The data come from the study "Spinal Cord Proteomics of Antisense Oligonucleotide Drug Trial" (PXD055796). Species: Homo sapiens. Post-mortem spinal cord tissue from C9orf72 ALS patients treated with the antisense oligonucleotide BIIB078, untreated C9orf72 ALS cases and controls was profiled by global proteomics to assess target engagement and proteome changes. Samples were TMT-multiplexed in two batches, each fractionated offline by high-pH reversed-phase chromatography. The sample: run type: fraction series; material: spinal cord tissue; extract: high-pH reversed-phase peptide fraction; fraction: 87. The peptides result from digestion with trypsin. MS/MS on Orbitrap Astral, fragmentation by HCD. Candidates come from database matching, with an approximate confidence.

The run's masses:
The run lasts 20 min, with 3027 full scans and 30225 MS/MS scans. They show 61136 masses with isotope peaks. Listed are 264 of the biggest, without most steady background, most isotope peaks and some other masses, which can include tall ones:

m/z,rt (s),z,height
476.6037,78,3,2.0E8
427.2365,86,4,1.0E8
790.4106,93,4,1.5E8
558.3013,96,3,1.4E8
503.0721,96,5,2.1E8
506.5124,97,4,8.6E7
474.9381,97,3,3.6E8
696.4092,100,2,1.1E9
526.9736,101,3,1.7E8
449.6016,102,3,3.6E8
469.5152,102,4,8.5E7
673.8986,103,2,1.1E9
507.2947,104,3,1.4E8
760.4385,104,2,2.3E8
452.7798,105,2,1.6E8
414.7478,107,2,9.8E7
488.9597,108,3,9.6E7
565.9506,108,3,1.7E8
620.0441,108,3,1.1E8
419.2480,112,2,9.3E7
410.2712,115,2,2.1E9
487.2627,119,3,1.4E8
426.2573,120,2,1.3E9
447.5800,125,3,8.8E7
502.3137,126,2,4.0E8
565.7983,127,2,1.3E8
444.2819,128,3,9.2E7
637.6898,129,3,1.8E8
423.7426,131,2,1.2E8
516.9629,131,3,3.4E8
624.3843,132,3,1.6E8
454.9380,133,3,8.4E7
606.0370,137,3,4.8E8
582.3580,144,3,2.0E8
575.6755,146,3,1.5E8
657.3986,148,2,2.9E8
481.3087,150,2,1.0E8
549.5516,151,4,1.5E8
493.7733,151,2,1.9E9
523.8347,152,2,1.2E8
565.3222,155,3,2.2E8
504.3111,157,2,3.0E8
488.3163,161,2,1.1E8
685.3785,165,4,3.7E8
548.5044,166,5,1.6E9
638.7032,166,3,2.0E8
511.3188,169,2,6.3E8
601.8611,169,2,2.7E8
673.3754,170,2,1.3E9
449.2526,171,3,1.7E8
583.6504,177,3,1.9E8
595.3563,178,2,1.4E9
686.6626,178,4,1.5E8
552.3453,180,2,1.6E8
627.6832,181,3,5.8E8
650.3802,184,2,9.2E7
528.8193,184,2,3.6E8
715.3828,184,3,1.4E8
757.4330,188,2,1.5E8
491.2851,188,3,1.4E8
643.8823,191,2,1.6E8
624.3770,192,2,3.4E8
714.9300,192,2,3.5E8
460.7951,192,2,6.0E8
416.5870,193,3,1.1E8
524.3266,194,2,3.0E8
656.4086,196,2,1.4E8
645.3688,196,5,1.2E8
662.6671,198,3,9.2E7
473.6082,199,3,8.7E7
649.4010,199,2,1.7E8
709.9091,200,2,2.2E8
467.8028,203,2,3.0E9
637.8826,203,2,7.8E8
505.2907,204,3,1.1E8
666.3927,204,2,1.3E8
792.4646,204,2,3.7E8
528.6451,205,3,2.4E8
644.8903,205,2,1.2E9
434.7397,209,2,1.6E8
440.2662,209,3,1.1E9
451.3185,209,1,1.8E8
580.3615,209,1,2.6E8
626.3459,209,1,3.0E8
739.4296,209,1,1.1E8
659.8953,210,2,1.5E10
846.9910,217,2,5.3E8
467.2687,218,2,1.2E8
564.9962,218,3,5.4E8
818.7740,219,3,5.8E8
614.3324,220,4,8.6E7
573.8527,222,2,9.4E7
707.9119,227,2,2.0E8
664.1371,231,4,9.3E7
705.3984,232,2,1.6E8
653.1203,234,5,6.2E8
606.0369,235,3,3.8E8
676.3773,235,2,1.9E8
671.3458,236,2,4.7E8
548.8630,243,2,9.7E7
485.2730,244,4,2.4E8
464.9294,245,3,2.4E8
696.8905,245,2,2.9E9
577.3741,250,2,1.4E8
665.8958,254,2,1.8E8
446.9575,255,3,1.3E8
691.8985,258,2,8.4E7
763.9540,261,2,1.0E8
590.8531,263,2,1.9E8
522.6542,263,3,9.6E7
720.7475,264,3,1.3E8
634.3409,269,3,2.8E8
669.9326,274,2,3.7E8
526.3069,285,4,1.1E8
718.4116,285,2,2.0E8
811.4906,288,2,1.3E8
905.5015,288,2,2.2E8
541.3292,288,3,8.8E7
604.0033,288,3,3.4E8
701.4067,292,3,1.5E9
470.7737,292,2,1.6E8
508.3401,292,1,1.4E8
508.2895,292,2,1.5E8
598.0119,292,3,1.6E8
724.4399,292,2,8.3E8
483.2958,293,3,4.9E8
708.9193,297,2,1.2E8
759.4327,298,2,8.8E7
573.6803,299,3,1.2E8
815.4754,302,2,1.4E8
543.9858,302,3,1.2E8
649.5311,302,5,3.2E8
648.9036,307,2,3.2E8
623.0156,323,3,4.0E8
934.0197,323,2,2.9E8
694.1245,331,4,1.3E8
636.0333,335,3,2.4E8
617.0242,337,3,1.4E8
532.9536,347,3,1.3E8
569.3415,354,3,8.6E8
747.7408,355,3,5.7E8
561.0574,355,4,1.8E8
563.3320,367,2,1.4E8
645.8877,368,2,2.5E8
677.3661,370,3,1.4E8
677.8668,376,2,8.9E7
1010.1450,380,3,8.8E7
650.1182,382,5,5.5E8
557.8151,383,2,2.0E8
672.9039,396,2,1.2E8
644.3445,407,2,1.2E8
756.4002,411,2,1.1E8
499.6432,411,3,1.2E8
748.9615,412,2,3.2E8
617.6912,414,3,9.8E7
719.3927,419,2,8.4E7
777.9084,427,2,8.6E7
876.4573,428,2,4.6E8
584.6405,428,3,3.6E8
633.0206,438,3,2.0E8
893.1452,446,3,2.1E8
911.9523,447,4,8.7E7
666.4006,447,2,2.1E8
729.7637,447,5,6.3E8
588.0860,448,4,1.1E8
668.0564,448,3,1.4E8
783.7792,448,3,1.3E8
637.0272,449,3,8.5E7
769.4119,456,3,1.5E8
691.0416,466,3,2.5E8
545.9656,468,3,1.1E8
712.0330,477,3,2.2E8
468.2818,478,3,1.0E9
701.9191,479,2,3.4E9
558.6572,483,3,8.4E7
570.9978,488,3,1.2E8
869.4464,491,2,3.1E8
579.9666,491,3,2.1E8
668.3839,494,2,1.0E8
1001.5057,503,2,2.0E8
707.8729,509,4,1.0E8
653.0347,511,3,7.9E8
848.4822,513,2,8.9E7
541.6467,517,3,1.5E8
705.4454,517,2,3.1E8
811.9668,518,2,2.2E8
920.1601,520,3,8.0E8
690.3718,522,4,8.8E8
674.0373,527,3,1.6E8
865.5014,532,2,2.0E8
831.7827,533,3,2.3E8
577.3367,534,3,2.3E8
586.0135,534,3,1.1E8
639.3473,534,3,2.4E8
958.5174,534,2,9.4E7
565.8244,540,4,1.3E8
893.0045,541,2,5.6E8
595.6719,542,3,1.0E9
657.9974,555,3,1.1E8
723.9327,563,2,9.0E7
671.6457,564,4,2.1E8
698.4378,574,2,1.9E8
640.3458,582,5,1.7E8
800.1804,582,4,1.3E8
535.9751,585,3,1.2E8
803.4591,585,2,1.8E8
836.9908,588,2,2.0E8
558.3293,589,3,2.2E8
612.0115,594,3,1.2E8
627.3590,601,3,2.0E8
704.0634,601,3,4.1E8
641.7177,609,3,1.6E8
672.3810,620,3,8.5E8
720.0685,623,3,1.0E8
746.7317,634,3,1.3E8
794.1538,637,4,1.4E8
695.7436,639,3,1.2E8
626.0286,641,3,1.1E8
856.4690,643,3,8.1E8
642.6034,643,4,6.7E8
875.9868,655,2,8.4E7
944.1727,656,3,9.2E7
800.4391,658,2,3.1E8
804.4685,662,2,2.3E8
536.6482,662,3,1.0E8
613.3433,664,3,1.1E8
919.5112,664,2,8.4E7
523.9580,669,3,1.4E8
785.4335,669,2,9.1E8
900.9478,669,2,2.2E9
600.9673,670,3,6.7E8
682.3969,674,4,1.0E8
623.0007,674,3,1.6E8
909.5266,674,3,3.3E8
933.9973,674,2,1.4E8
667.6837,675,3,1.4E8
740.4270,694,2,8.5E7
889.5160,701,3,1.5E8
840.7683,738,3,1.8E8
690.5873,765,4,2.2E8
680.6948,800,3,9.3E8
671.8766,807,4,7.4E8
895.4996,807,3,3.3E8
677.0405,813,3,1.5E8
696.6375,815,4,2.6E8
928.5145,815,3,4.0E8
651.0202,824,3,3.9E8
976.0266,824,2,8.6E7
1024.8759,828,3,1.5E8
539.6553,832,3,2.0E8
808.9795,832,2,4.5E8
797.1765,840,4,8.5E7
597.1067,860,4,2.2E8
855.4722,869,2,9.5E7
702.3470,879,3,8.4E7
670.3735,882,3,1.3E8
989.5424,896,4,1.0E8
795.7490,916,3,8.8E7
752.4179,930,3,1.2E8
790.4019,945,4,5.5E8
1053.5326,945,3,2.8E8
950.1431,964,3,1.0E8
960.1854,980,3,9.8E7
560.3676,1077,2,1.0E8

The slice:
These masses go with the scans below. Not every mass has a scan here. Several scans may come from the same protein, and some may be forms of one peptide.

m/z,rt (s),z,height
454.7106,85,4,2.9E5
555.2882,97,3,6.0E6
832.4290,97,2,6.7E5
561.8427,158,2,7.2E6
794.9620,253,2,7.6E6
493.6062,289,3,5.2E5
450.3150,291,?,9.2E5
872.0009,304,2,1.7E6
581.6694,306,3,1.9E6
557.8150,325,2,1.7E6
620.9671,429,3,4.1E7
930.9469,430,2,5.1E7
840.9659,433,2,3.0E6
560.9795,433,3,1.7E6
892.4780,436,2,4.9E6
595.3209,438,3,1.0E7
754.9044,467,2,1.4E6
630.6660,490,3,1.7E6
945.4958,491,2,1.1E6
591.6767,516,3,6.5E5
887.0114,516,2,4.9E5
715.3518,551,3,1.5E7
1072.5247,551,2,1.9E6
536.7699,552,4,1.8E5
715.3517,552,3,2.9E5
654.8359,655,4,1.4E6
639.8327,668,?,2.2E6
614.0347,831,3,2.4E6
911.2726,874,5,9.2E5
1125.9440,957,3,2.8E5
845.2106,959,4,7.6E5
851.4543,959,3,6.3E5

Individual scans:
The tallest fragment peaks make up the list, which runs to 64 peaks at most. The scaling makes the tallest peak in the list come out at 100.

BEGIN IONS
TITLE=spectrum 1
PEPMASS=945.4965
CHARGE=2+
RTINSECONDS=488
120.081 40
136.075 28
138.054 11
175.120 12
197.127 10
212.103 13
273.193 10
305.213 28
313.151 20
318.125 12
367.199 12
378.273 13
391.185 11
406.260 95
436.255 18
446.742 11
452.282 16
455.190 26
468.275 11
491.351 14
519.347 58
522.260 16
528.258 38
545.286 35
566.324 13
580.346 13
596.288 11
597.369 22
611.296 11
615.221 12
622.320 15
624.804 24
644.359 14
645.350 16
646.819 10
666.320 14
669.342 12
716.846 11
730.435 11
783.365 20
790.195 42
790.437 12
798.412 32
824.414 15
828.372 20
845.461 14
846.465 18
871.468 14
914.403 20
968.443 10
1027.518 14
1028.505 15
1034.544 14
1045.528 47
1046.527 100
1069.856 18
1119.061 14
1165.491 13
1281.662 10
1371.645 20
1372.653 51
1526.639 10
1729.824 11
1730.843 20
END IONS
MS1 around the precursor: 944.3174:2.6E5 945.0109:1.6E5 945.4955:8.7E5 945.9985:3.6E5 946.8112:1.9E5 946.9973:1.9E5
What it could be:
- [TMTpro]-TLPGGN[Deamidated]QC[Carbamidomethyl]IVPIC[Carbamidomethyl]R - secure
Fragment annotation: 175.120 [y1], 545.286 [y4], 644.359 [y5], 1045.528 [y8], 1371.645 [y12], 406.260 [b1], 519.347 [b2], 730.435 [b5], 845.461 [b6], 318.125 [y2-NH3], 528.258 [y4-NH3], 1028.505 [y8-NH3], 378.273 [a1], 491.351 [a2], 212.103 [internal PGG], 455.190 [internal PGGN[Deamidated]Q], 615.221 [internal PGGN[Deamidated]QC[Carbamidomethyl]], 305.213 [whole tag]

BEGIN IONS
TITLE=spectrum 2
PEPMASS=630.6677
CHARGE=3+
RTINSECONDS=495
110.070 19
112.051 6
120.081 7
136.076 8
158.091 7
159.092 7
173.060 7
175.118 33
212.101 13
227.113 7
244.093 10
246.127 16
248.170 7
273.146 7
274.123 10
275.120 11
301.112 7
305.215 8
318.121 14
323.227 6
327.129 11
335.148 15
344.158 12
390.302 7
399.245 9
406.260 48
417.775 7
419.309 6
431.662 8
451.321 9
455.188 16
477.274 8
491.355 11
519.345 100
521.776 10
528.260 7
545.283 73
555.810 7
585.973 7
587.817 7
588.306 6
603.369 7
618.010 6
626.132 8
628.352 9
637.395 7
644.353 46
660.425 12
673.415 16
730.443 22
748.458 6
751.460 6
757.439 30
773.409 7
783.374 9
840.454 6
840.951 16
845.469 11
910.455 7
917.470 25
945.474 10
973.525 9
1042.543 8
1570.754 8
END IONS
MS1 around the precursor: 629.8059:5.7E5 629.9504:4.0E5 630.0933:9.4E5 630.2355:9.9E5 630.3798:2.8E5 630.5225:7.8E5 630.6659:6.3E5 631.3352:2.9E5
The same neutral mass as scan 1, in a different charge state and at about the same time. The peaks in common include that scan's b1, b2, b5, b6, y1, y4 and y5.
What it could be:
- [TMTpro]-TLPGGN[Deamidated]QC[Carbamidomethyl]IVPIC[Carbamidomethyl]R - probable
Fragment annotation: 175.118 [y1], 335.148 [y2], 545.283 [y4], 273.146 [y4^2], 644.353 [y5], 757.439 [y6], 917.470 [y7], 406.260 [b1], 519.345 [b2], 673.415 [b4], 730.443 [b5], 845.469 [b6], 973.525 [b7], 158.091 [y1-NH3], 318.121 [y2-NH3], 528.260 [y4-NH3], 491.355 [a2], 212.101 [internal PGG], 244.093 [internal N[Deamidated]Q], 246.127 [internal C[Carbamidomethyl]I-CO], 274.123 [internal C[Carbamidomethyl]I], 301.112 [internal GN[Deamidated]Q], 327.129 [internal PGGN[Deamidated]], 455.188 [internal PGGN[Deamidated]Q], 305.215 [whole tag]

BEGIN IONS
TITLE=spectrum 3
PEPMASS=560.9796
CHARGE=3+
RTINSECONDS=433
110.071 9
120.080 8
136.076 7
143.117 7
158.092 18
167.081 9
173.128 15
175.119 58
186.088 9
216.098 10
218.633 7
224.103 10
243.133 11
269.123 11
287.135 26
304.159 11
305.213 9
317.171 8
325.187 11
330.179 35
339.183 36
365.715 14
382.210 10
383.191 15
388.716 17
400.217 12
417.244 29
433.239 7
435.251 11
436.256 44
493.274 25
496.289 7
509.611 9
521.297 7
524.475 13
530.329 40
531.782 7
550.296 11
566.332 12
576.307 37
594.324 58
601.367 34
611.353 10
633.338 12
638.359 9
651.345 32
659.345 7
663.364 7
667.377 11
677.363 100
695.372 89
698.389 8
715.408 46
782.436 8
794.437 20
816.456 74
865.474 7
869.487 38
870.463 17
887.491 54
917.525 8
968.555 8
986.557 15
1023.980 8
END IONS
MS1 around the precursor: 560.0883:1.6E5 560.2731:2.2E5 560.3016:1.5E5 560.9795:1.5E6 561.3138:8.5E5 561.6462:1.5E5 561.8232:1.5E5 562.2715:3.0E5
What it could be:
- [TMTpro]-MGTTVATNALLER - secure
Fragment annotation: 175.119 [y1], 304.159 [y2], 417.244 [y3], 530.329 [y4], 601.367 [y5], 715.408 [y6], 816.456 [y7], 887.491 [y8], 986.557 [y9], 436.256 [b1], 493.274 [b2], 594.324 [b3], 695.372 [b4], 794.437 [b5], 865.474 [b6], 158.092 [y1-NH3], 287.135 [y2-NH3], 400.217 [y3-NH3], 698.389 [y6-NH3], 869.487 [y8-H2O], 870.463 [y8-NH3], 435.251 [y8-H2O^2], 968.555 [y9-H2O], 576.307 [b3-H2O], 677.363 [b4-H2O], 566.332 [a3], 667.377 [a4], 186.088 [internal NA], 216.098 [internal TN], 243.133 [internal LE], 305.213 [whole tag]

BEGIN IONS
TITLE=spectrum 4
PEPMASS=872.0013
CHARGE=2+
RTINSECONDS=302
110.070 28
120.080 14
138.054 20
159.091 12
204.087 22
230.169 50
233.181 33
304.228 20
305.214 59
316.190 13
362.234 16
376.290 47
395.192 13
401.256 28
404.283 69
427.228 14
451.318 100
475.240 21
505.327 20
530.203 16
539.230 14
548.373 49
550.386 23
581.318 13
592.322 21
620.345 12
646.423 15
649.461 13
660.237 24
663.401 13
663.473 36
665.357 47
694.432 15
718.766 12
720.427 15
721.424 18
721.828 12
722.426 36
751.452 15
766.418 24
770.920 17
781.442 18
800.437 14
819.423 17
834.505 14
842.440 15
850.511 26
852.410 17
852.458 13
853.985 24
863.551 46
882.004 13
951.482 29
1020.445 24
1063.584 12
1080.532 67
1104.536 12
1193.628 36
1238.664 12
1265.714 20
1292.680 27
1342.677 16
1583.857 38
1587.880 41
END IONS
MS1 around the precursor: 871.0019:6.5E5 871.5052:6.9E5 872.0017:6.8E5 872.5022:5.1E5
What it could be:
- [TMTpro]-VTC[Carbamidomethyl]TNAELVK[TMTpro] - secure
Fragment annotation: 451.318 [y1], 550.386 [y2], 663.473 [y3], 863.551 [y5], 1238.664 [y8], 404.283 [b1], 505.327 [b2], 665.357 [b3], 766.418 [b4], 951.482 [b6], 1080.532 [b7], 1193.628 [b8], 1292.680 [b9], 376.290 [a1], 305.214 [whole tag]

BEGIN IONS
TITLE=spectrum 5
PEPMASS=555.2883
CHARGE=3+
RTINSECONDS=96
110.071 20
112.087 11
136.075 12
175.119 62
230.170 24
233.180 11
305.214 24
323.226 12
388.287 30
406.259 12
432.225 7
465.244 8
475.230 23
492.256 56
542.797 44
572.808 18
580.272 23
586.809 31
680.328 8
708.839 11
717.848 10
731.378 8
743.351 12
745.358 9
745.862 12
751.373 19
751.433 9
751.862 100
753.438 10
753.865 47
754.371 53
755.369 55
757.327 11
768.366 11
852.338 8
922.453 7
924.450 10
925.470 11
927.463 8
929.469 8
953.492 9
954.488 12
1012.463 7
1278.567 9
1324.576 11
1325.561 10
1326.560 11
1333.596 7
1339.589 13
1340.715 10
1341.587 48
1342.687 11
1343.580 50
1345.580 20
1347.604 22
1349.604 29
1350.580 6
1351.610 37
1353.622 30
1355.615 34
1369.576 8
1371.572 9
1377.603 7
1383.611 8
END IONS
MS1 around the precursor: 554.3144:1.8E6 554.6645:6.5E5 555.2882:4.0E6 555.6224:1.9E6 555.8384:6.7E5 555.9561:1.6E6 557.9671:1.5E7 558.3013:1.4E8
What it could be:
- [TMTpro]-C[Carbamidomethyl]DC[Carbamidomethyl]K[TMTpro]PGYR - secure
Fragment annotation: 175.119 [y1], 492.256 [y4], 542.797 [y6^2], 465.244 [b1], 580.272 [b2], 586.809 [b4^2], 475.230 [y4-NH3], 112.087 [immonium R-NH3], 136.075 [immonium Y], 305.214 [whole tag]

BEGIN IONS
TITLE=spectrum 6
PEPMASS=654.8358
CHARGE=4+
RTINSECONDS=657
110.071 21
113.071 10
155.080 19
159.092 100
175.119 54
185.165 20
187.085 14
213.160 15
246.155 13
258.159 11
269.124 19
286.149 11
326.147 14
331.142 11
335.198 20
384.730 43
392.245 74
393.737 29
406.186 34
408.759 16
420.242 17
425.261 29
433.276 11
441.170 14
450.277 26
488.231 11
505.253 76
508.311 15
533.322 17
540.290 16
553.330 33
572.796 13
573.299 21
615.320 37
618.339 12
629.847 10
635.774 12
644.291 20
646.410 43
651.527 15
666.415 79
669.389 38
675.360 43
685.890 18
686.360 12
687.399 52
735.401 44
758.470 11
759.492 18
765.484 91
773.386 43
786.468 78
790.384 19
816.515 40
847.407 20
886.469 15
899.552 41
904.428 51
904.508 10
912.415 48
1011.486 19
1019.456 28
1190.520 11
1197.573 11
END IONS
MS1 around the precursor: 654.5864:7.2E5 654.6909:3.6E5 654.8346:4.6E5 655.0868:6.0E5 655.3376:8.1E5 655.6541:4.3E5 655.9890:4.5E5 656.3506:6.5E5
What it could be:
- [TMTpro]-SPPTVLVIC[Carbamidomethyl]GPGNN[Deamidated]GGDGLVC[Carbamidomethyl]AR selected as M+1 - probable
Fragment annotation: 175.119 [y1], 246.155 [y2], 406.186 [y3], 505.253 [y4], 618.339 [y5], 675.360 [y6], 790.384 [y7], 847.407 [y8], 904.428 [y9], 1019.456 [y10], 1190.520 [y12], 644.291 [y13^2], 392.245 [b1], 687.399 [b4], 786.468 [b5], 899.552 [b6], 488.231 [y4-NH3], 635.774 [y13-NH3^2], 669.389 [b4-H2O], 758.470 [a5], 269.124 [internal PGN], 326.147 [internal GPGN], 331.142 [internal IC[Carbamidomethyl]G], 441.170 [internal PGNN[Deamidated]G], 508.311 [internal PPTVL]

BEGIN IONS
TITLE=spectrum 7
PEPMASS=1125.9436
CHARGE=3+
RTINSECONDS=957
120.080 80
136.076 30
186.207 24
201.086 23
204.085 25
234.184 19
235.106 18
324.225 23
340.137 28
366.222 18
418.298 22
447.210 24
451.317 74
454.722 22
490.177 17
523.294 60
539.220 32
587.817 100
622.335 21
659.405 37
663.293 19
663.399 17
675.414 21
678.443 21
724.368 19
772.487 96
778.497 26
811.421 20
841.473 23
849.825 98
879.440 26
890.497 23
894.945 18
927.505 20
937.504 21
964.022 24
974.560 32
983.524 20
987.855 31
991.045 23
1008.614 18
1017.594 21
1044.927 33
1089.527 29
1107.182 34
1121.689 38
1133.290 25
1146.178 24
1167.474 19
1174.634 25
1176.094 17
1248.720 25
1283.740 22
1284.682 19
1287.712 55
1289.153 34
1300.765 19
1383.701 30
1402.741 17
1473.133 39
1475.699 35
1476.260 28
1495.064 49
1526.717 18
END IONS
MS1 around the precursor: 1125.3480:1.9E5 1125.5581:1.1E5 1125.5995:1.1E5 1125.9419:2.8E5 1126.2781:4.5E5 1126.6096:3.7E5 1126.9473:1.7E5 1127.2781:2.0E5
What it could be:
- [TMTpro]-SGPLISDAELDAFLTEQYLQTTNIK[TMTpro] - probable
Fragment annotation: 451.317 [y1], 678.443 [y3], 1008.614 [y6], 1121.689 [y7], 659.405 [b4], 772.487 [b5], 974.560 [b7], 1174.634 [b9], 1287.712 [b10], 1402.741 [b11], 120.080 [immonium F], 136.076 [immonium Y]

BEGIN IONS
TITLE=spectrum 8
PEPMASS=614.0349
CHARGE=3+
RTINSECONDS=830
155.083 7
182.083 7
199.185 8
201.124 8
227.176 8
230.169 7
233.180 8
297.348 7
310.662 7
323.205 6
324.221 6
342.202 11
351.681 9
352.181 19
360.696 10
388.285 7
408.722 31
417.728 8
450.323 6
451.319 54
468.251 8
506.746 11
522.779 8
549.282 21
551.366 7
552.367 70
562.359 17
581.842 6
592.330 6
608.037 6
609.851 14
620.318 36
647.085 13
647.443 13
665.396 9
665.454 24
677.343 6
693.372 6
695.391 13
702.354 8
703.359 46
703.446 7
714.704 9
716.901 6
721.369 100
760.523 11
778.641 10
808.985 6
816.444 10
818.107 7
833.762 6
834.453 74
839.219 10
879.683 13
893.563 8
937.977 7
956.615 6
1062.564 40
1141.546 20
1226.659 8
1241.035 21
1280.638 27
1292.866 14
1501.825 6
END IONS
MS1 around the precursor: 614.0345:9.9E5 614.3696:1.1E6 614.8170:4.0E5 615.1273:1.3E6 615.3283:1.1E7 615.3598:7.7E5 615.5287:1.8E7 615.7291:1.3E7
What it could be:
- [TMTpro]-DEATIIDILTK[TMTpro] - secure
Fragment annotation: 451.319 [y1], 552.367 [y2], 665.454 [y3], 893.563 [y5], 549.282 [b2], 620.318 [b3], 721.369 [b4], 834.453 [b5], 1062.564 [b7], 647.443 [y3-H2O], 324.221 [y3-H2O^2], 760.523 [y4-H2O], 551.366 [y7-H2O^2], 703.359 [b4-H2O], 816.444 [b5-H2O], 592.330 [a3], 693.372 [a4], 608.037 [parent-H2O^3], 227.176 [internal II], 342.202 [internal IID]

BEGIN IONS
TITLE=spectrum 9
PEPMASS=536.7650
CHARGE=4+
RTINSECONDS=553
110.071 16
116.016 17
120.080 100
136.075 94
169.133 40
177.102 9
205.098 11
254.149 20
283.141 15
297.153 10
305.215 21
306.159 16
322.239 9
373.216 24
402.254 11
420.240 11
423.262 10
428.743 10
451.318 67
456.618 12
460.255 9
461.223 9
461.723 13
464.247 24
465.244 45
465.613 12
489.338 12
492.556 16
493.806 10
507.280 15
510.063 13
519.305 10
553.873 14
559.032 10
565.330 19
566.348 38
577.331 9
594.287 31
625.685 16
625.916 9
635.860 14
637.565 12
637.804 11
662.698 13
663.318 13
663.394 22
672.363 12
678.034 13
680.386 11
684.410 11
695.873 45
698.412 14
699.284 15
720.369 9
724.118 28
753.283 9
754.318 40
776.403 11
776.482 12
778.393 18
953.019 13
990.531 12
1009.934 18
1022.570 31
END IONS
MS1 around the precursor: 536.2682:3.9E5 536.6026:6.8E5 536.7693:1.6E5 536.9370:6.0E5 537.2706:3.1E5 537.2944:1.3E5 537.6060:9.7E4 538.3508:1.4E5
What it could be:
- [TMTpro]-C[Carbamidomethyl]EC[Carbamidomethyl]PVGFFYNDK[TMTpro] - secure
Fragment annotation: 451.318 [y1], 566.348 [y2], 680.386 [y3], 990.531 [y5], 695.873 [y9^2], 465.244 [b1], 594.287 [b2], 754.318 [b3], 254.149 [internal PVG], 120.080 [immonium F], 136.075 [immonium Y], 305.215 [whole tag]

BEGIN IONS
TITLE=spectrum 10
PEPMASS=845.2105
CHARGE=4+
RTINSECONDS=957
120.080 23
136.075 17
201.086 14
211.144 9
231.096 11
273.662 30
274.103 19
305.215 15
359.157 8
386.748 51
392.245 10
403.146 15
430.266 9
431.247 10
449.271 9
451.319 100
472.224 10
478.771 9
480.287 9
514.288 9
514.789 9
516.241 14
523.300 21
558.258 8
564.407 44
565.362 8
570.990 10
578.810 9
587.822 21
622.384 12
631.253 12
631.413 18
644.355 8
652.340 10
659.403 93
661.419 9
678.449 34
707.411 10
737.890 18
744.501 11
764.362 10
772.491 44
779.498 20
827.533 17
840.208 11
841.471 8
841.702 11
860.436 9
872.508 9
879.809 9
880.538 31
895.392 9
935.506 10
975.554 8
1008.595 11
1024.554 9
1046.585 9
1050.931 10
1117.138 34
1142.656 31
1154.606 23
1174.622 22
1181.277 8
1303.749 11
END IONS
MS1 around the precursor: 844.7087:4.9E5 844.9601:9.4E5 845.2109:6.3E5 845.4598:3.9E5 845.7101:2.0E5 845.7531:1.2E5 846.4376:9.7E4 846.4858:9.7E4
What it could be:
- [TMTpro]-SGPLISDAELDAFLTEQYLQTTNIK[TMTpro] selected as M+2 - probable
Fragment annotation: 451.319 [y1], 564.407 [y2], 678.449 [y3], 779.498 [y4], 880.538 [y5], 1008.595 [y6], 392.245 [b1], 449.271 [b2], 659.403 [b4], 772.491 [b5], 1174.622 [b9], 661.419 [y3-NH3], 631.413 [a4], 840.208 [parent-H2O^4], 201.086 [internal AE], 211.144 [internal PL], 231.096 [internal TE], 274.103 [internal SDA], 359.157 [internal TEQ], 403.146 [internal SDAE], 120.080 [immonium F], 136.075 [immonium Y], 305.215 [whole tag]

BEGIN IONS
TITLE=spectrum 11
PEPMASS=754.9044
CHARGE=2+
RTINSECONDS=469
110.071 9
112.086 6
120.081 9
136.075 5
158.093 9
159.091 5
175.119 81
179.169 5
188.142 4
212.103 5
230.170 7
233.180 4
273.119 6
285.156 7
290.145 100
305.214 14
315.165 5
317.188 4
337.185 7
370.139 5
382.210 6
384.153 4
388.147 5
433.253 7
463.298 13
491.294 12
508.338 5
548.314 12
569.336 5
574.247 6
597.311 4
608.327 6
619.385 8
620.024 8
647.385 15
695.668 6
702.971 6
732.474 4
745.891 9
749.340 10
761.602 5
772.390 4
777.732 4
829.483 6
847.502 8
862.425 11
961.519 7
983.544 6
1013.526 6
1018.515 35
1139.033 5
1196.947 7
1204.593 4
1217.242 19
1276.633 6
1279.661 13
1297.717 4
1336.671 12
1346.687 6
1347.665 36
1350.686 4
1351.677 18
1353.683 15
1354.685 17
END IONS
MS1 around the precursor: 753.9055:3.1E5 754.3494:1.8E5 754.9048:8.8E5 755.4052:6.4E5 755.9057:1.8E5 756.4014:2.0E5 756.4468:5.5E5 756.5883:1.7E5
What it could be:
- [TMTpro]-WGVISASVDDR - secure
Fragment annotation: 175.119 [y1], 290.145 [y2], 749.340 [y7], 862.425 [y8], 1018.515 [y10], 491.294 [b1], 548.314 [b2], 647.385 [b3], 847.502 [b5], 158.093 [y1-NH3], 273.119 [y2-NH3], 388.147 [y3-NH3], 574.247 [y5-NH3], 829.483 [b5-H2O], 463.298 [a1], 619.385 [a3], 745.891 [parent-H2O^2], 112.086 [immonium R-NH3], 159.091 [immonium W], 305.214 [whole tag]

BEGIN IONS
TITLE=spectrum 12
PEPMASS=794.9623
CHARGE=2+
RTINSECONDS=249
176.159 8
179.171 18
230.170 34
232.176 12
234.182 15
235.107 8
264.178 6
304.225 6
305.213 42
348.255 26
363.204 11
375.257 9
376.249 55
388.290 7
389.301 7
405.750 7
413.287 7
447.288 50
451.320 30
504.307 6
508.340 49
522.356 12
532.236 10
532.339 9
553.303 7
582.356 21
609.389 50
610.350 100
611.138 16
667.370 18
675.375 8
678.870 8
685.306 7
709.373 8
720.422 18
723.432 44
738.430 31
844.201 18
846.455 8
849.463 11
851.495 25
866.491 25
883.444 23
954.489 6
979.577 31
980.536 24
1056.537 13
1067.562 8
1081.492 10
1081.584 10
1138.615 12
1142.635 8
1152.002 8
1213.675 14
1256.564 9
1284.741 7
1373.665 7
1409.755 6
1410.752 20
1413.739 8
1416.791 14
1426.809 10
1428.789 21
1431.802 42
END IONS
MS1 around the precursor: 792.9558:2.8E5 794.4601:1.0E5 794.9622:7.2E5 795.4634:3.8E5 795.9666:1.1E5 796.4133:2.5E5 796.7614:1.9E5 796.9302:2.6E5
What it could be:
- [TMTpro]-AAYLQETGK[TMTpro] - secure
Fragment annotation: 451.320 [y1], 508.340 [y2], 609.389 [y3], 738.430 [y4], 866.491 [y5], 979.577 [y6], 1142.635 [y7], 1213.675 [y8], 376.249 [b1], 447.288 [b2], 610.350 [b3], 723.432 [b4], 851.495 [b5], 980.536 [b6], 1081.584 [b7], 1138.615 [b8], 720.422 [y4-H2O], 849.463 [y5-NH3], 348.255 [a1], 582.356 [a3], 235.107 [internal AY], 305.213 [whole tag]

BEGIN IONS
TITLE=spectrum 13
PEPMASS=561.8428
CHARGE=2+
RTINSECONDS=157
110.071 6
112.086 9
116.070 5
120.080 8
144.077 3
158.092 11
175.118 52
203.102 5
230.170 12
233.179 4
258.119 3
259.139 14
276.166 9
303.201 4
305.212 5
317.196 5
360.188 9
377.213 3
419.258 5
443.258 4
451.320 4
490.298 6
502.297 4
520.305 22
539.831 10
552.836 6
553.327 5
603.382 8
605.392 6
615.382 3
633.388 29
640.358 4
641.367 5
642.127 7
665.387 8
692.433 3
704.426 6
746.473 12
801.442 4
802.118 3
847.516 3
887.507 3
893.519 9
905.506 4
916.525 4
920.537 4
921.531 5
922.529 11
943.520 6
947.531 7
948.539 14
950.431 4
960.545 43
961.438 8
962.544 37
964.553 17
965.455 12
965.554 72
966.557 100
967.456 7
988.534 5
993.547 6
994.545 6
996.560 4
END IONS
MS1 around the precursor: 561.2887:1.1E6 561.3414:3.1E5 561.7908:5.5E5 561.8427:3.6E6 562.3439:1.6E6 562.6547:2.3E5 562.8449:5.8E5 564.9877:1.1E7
What it could be:
- [TMTpro]-NTILTTR - secure
Fragment annotation: 175.118 [y1], 276.166 [y2], 377.213 [y3], 490.298 [y4], 603.382 [y5], 704.426 [y6], 419.258 [b1], 520.305 [b2], 633.388 [b3], 746.473 [b4], 847.516 [b5], 158.092 [y1-NH3], 259.139 [y2-NH3], 360.188 [y3-NH3], 502.297 [b2-H2O], 615.382 [b3-H2O], 605.392 [a3], 552.836 [parent-H2O^2], 553.327 [parent-NH3^2], 112.086 [immonium R-NH3], 305.212 [whole tag]

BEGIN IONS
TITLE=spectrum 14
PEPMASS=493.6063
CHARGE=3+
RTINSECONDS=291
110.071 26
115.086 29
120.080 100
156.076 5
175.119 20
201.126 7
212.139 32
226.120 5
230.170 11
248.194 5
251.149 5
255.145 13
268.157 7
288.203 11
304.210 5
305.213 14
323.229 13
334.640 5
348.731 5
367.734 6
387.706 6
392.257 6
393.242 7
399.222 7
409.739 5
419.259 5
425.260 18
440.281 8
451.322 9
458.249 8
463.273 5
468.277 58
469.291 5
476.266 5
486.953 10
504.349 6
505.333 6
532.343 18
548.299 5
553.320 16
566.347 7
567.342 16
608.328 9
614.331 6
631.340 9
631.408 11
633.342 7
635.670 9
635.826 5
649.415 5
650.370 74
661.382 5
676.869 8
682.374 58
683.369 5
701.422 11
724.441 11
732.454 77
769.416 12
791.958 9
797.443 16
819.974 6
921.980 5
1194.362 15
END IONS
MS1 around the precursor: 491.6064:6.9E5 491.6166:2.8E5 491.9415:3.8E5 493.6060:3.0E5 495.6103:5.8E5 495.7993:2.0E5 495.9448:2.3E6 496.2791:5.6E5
What it could be:
- [TMTpro]-YVDFPQHLR - secure
Fragment annotation: 175.119 [y1], 288.203 [y2], 425.260 [y3], 553.320 [y4], 650.370 [y5], 797.443 [y6], 399.222 [y6^2], 468.277 [b1], 567.342 [b2], 682.374 [b3], 633.342 [y5-NH3], 440.281 [a1], 226.120 [internal PQ], 251.149 [internal HL], 110.071 [immonium H], 120.080 [immonium F], 305.213 [whole tag]

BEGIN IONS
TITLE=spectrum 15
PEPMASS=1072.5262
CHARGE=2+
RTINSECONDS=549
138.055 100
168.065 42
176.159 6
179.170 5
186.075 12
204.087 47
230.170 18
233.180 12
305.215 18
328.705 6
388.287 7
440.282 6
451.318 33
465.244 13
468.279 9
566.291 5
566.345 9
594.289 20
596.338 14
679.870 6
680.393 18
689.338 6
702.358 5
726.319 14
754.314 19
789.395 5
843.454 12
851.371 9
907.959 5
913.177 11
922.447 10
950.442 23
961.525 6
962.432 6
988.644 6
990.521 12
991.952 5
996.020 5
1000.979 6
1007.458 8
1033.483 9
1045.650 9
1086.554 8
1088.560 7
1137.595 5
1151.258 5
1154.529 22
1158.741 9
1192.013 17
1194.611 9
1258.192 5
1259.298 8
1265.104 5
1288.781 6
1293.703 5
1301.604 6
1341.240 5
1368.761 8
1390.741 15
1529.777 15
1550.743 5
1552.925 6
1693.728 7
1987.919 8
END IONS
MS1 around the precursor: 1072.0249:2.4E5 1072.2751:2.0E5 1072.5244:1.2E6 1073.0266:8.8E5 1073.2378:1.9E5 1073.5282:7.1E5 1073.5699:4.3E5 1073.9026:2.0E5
Same neutral mass as scan 9, at another charge and at about the same time. The peaks in common include scan 9's b1, b2, b3, y1, y2, y3 and y5.
What it could be:
- [TMTpro]-C[Carbamidomethyl]EC[Carbamidomethyl]PVGFFYNDK[TMTpro] - secure
Fragment annotation: 451.318 [y1], 566.345 [y2], 680.393 [y3], 843.454 [y4], 990.521 [y5], 1137.595 [y6], 1194.611 [y7], 1293.703 [y8], 1390.741 [y9], 1550.743 [y10], 465.244 [b1], 594.289 [b2], 754.314 [b3], 851.371 [b4], 950.442 [b5], 1007.458 [b6], 1154.529 [b7], 1301.604 [b8], 1693.728 [b11], 566.291 [a2], 726.319 [a3], 922.447 [a5], 305.215 [whole tag]

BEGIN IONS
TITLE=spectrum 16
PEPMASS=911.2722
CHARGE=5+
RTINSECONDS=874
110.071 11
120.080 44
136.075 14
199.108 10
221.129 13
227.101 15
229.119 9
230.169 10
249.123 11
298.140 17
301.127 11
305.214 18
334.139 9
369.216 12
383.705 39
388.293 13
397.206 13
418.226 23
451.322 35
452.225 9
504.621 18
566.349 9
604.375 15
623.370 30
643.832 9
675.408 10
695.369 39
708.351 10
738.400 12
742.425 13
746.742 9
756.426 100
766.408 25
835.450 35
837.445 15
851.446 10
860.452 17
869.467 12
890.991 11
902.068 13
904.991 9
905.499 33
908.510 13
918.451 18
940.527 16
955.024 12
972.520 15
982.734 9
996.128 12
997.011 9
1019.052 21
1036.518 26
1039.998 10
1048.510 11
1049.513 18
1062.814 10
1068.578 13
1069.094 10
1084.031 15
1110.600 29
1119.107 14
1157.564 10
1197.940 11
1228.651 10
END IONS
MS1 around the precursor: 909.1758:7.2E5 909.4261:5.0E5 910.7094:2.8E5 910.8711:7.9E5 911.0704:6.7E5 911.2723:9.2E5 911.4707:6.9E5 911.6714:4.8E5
What it could be:
- [TMTpro]-FENAAAGNK[TMTpro]PEAVEVTFADFDGVLYHISNPN[Deamidated]GDK[TMTpro] selected as M+2 - probable
Fragment annotation: 451.322 [y1], 566.349 [y2], 623.370 [y3], 738.400 [y4], 835.450 [y5], 418.226 [y5^2], 1036.518 [y7], 643.832 [y9^2], 1048.510 [y16^2], 1084.031 [y17^2], 1157.564 [y18^2], 695.369 [b3], 766.408 [b4], 837.445 [b5], 756.426 [b9^2], 869.467 [b11^2], 904.991 [b12^2], 1019.052 [b14^2], 1068.578 [b15^2], 1119.107 [b16^2], 851.446 [y13-NH3^2], 1039.998 [y16-NH3^2], 860.452 [b11-H2O^2], 1110.600 [b16-NH3^2], 199.108 [internal PE-CO], 221.129 [internal TF-CO], 227.101 [internal PE], 229.119 [internal VE], 249.123 [internal TF], 298.140 [internal PEA], 301.127 [internal YH], 334.139 [internal FAD], 397.206 [internal PEAV], 452.225 [internal HISN], 604.375 [internal GNK[TMTpro]], 675.408 [internal AGNK[TMTpro]], 110.071 [immonium H], 120.080 [immonium F], 136.075 [immonium Y], 305.214 [whole tag], 905.499 [b12^2+i]

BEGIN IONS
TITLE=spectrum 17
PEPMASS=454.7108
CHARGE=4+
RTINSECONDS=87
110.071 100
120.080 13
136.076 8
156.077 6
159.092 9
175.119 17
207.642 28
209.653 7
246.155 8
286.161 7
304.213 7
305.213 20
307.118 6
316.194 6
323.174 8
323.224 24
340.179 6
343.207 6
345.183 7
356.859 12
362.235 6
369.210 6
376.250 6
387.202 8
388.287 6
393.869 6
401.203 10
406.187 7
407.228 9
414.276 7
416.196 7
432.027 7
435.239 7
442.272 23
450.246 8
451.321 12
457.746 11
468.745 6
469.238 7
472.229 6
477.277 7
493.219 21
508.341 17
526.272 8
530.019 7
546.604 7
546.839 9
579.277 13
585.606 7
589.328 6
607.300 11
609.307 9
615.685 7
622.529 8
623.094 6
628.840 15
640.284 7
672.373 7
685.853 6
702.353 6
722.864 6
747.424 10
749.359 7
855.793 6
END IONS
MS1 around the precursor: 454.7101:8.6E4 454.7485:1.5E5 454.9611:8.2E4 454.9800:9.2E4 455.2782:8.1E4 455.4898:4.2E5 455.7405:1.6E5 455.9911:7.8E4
What it could be:
- [TMTpro]-HWHHNC[Carbamidomethyl]FSC[Carbamidomethyl]AR - secure
Fragment annotation: 175.119 [y1], 246.155 [y2], 406.187 [y3], 493.219 [y4], 640.284 [y5], 442.272 [b1], 414.276 [a1], 110.071 [immonium H], 120.080 [immonium F], 159.092 [immonium W], 305.213 [whole tag]

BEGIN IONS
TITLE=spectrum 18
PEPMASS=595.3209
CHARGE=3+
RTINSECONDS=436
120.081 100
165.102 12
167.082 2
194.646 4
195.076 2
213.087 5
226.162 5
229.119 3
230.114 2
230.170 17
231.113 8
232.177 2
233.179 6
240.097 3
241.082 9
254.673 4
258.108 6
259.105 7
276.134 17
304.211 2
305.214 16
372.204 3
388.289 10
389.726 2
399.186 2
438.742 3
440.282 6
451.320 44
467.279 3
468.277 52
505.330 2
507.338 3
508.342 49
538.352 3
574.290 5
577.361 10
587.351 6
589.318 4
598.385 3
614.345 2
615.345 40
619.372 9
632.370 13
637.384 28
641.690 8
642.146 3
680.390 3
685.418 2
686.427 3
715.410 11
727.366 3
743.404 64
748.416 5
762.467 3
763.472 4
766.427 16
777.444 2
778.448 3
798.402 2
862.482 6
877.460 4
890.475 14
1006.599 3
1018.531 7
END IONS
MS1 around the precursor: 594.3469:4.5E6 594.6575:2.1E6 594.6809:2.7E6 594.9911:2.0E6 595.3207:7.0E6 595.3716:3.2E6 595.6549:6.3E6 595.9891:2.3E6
What it could be:
- [TMTpro]-YFQFQEEGK[TMTpro] - secure
Fragment annotation: 451.320 [y1], 226.162 [y1^2], 508.342 [y2], 254.673 [y2^2], 637.384 [y3], 766.427 [y4], 468.277 [b1], 615.345 [b2], 743.404 [b3], 890.475 [b4], 1018.531 [b5], 619.372 [y3-H2O], 748.416 [y4-H2O], 877.460 [y5-NH3], 438.742 [y5-H2O^2], 440.282 [a1], 587.351 [a2], 715.410 [a3], 862.482 [a4], 589.318 [parent-H2O^3], 230.114 [internal QE-CO], 240.097 [internal QE-H2O], 258.108 [internal QE], 276.134 [internal FQ], 120.081 [immonium F], 305.214 [whole tag]

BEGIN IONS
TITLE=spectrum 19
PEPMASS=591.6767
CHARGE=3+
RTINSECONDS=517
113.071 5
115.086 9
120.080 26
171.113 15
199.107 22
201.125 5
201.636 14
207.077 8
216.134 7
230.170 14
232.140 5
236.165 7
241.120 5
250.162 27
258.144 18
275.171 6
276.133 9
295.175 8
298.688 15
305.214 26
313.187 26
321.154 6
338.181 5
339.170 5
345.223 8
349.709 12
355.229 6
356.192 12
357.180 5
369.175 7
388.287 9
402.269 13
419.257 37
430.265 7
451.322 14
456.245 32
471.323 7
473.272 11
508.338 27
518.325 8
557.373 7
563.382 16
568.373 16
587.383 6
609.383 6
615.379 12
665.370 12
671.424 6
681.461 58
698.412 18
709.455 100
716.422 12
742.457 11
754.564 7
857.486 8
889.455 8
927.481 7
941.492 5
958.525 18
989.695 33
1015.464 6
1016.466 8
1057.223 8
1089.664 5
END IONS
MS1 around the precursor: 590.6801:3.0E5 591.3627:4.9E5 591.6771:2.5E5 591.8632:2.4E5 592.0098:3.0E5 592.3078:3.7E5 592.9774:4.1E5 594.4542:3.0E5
What it could be:
- [TMTpro]-GGPVTVTDANLVLGR - secure
Fragment annotation: 232.140 [y2], 345.223 [y3], 557.373 [y5], 671.424 [y6], 742.457 [y7], 857.486 [y8], 958.525 [y9], 419.257 [b2], 615.379 [b4], 716.422 [b5], 941.492 [y9-NH3], 698.412 [b5-H2O], 587.383 [a4], 305.214 [whole tag]

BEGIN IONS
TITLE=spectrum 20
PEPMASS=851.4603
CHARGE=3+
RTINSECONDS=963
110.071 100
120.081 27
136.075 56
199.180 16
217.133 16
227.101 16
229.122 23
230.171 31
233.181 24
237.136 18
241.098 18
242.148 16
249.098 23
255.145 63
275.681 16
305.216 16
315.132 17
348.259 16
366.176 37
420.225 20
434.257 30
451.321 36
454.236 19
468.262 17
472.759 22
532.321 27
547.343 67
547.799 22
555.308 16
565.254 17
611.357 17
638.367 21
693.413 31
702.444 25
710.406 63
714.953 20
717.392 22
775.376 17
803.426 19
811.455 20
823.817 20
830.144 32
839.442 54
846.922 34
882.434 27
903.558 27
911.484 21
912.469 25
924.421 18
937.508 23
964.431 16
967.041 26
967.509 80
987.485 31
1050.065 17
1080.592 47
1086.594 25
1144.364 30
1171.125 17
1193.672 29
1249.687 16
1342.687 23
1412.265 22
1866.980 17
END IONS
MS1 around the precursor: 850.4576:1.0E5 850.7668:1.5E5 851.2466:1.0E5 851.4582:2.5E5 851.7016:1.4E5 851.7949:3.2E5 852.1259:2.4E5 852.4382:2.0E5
What it could be:
- [TMTpro]-EIYEQLLQEGIDHLLAQHV - secure
Fragment annotation: 255.145 [y2], 454.236 [y4], 434.257 [b1], 547.343 [b2], 710.406 [b3], 839.442 [b4], 967.509 [b5], 1080.592 [b6], 1193.672 [b7], 1050.065 [b15^2], 237.136 [y2-H2O], 366.176 [y3-NH3], 1342.687 [y12-NH3], 811.455 [a4], 315.132 [internal QEG], 110.071 [immonium H], 136.075 [immonium Y], 305.216 [whole tag]

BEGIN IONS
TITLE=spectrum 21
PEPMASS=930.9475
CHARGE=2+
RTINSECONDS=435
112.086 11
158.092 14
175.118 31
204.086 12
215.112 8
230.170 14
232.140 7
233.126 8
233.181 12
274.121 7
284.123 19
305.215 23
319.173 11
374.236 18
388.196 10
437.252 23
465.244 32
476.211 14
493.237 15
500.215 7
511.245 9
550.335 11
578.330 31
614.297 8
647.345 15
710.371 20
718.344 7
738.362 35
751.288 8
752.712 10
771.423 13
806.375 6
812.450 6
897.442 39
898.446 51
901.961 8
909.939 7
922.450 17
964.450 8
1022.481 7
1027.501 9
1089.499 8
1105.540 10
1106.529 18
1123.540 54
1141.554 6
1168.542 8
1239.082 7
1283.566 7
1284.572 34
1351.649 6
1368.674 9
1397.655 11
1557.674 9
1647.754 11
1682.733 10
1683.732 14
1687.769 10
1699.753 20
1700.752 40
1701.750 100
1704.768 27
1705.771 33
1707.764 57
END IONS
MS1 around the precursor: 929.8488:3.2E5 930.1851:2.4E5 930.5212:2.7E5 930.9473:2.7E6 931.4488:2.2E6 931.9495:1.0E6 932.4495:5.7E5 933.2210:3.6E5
What it could be:
- [TMTpro]-C[Carbamidomethyl]LC[Carbamidomethyl]PEGFSLSSSGR - secure
Fragment annotation: 175.118 [y1], 232.140 [y2], 319.173 [y3], 493.237 [y5], 897.442 [y9], 1123.540 [y11], 1283.566 [y12], 465.244 [b1], 578.330 [b2], 738.362 [b3], 964.450 [b5], 1168.542 [b7], 1368.674 [b9], 158.092 [y1-NH3], 215.112 [y2-NH3], 388.196 [y4-H2O], 476.211 [y5-NH3], 1105.540 [y11-H2O], 437.252 [a1], 550.335 [a2], 710.371 [a3], 284.123 [internal PEG], 500.215 [internal LC[Carbamidomethyl]PE], 112.086 [immonium R-NH3], 305.215 [whole tag]

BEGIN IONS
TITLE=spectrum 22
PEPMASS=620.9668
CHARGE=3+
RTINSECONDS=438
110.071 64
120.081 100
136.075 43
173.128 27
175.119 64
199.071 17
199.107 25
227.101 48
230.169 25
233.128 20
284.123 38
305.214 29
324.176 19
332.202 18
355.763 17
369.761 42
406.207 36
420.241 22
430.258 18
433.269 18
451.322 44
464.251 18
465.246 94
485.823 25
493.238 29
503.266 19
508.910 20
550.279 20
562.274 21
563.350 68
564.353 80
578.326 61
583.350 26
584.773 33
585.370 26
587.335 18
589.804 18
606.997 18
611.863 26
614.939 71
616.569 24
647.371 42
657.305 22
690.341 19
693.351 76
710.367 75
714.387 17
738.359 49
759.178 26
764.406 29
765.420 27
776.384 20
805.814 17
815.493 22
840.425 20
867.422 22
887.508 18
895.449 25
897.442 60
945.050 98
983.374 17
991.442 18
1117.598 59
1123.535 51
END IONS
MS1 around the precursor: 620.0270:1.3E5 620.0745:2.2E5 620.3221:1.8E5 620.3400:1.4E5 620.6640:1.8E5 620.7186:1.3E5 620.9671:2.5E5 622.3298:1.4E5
The same neutral mass as scan 21, in a different charge state and at about the same time. The peaks in common include that scan's b1, b2, b3, y1, y5, y9 and y11.
What it could be:
- [TMTpro]-C[Carbamidomethyl]LC[Carbamidomethyl]PEGFSLSSSGR - secure
Fragment annotation: 175.119 [y1], 406.207 [y4], 493.238 [y5], 693.351 [y7], 840.425 [y8], 897.442 [y9], 1123.535 [y11], 562.274 [y11^2], 465.246 [b1], 578.326 [b2], 738.359 [b3], 710.367 [a3], 284.123 [internal PEG], 120.081 [immonium F], 305.214 [whole tag]

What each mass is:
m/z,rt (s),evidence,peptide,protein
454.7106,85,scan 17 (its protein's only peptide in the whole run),[TMTpro]-HWHHNC[Carbamidomethyl]FSC[Carbamidomethyl]AR,FHL3 (rests on one peptide)
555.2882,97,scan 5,[TMTpro]-C[Carbamidomethyl]DC[Carbamidomethyl]K[TMTpro]PGYR,FBN1
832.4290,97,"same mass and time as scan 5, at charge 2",[TMTpro]-C[Carbamidomethyl]DC[Carbamidomethyl]K[TMTpro]PGYR,FBN1
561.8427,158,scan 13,[TMTpro]-NTILTTR,ANXA1
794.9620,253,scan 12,[TMTpro]-AAYLQETGK[TMTpro],ANXA1
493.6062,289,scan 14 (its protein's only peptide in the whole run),[TMTpro]-YVDFPQHLR,STAT6 (rests on one peptide)
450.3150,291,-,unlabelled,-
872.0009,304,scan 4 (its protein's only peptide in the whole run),[TMTpro]-VTC[Carbamidomethyl]TNAELVK[TMTpro],C5 (rests on one peptide)
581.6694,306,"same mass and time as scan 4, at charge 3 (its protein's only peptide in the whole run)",[TMTpro]-VTC[Carbamidomethyl]TNAELVK[TMTpro],C5 (rests on one peptide)
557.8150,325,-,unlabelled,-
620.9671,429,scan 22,[TMTpro]-C[Carbamidomethyl]LC[Carbamidomethyl]PEGFSLSSSGR,FBN1
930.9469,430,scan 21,[TMTpro]-C[Carbamidomethyl]LC[Carbamidomethyl]PEGFSLSSSGR,FBN1
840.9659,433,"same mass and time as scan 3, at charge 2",[TMTpro]-MGTTVATNALLER,OPLAH
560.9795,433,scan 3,[TMTpro]-MGTTVATNALLER,OPLAH
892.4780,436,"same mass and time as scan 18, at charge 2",[TMTpro]-YFQFQEEGK[TMTpro],ARPC2
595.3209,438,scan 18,[TMTpro]-YFQFQEEGK[TMTpro],ARPC2
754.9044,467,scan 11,[TMTpro]-WGVISASVDDR,GCLC
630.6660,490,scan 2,[TMTpro]-TLPGGN[Deamidated]QC[Carbamidomethyl]IVPIC[Carbamidomethyl]R,FBN1 (or a close relative)
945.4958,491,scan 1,[TMTpro]-TLPGGN[Deamidated]QC[Carbamidomethyl]IVPIC[Carbamidomethyl]R,FBN1 (or a close relative)
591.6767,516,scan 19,[TMTpro]-GGPVTVTDANLVLGR,OPLAH
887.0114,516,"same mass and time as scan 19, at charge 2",[TMTpro]-GGPVTVTDANLVLGR,OPLAH
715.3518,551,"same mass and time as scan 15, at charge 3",[TMTpro]-C[Carbamidomethyl]EC[Carbamidomethyl]PVGFFYNDK[TMTpro],FBN1
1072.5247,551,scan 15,[TMTpro]-C[Carbamidomethyl]EC[Carbamidomethyl]PVGFFYNDK[TMTpro],FBN1
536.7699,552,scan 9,[TMTpro]-C[Carbamidomethyl]EC[Carbamidomethyl]PVGFFYNDK[TMTpro],FBN1
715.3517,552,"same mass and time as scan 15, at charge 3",[TMTpro]-C[Carbamidomethyl]EC[Carbamidomethyl]PVGFFYNDK[TMTpro],FBN1
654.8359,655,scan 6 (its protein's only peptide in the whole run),[TMTpro]-SPPTVLVIC[Carbamidomethyl]GPGNN[Deamidated]GGDGLVC[Carbamidomethyl]AR selected as M+1,NAXE (rests on one peptide)
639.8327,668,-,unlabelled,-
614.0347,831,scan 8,[TMTpro]-DEATIIDILTK[TMTpro],ANXA1
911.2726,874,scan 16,[TMTpro]-FENAAAGNK[TMTpro]PEAVEVTFADFDGVLYHISNPN[Deamidated]GDK[TMTpro] selected as M+2,ARPC2
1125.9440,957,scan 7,[TMTpro]-SGPLISDAELDAFLTEQYLQTTNIK[TMTpro],ZFYVE16
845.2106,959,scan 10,[TMTpro]-SGPLISDAELDAFLTEQYLQTTNIK[TMTpro] selected as M+2,ZFYVE16
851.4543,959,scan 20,[TMTpro]-EIYEQLLQEGIDHLLAQHV,GCLC

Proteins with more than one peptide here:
- Scans 1, 2, 5, 9, 15, 21 and 22: 4 peptides of Fibrillin-1 (FBN1, P35555). These scans cover residues 73-86, 1791-1802, 1833-1840 and 2038-2051 of its 2871 residues. 1 of the peptides could also come from a close relative.
- Scans 3 and 19: 2 peptides of 5-oxoprolinase (OPLAH, O14841). These scans cover residues 79-91 and 386-400 of its 1288 residues.
- Scans 8, 12 and 13: 3 peptides of Annexin A1 (ANXA1, P04083). These scans cover residues 61-71, 82-90 and 222-228 of its 346 residues.
- Scans 11 and 20: 2 peptides of Glutamate--cysteine ligase catalytic subunit (GCLC, P48506). These scans cover residues 297-307 and 353-371 of its 637 residues.
- Scans 16 and 18: 2 peptides of Actin-related protein 2/3 complex subunit 2 (ARPC2, O15144). These scans cover residues 19-52 and 128-136 of its 300 residues.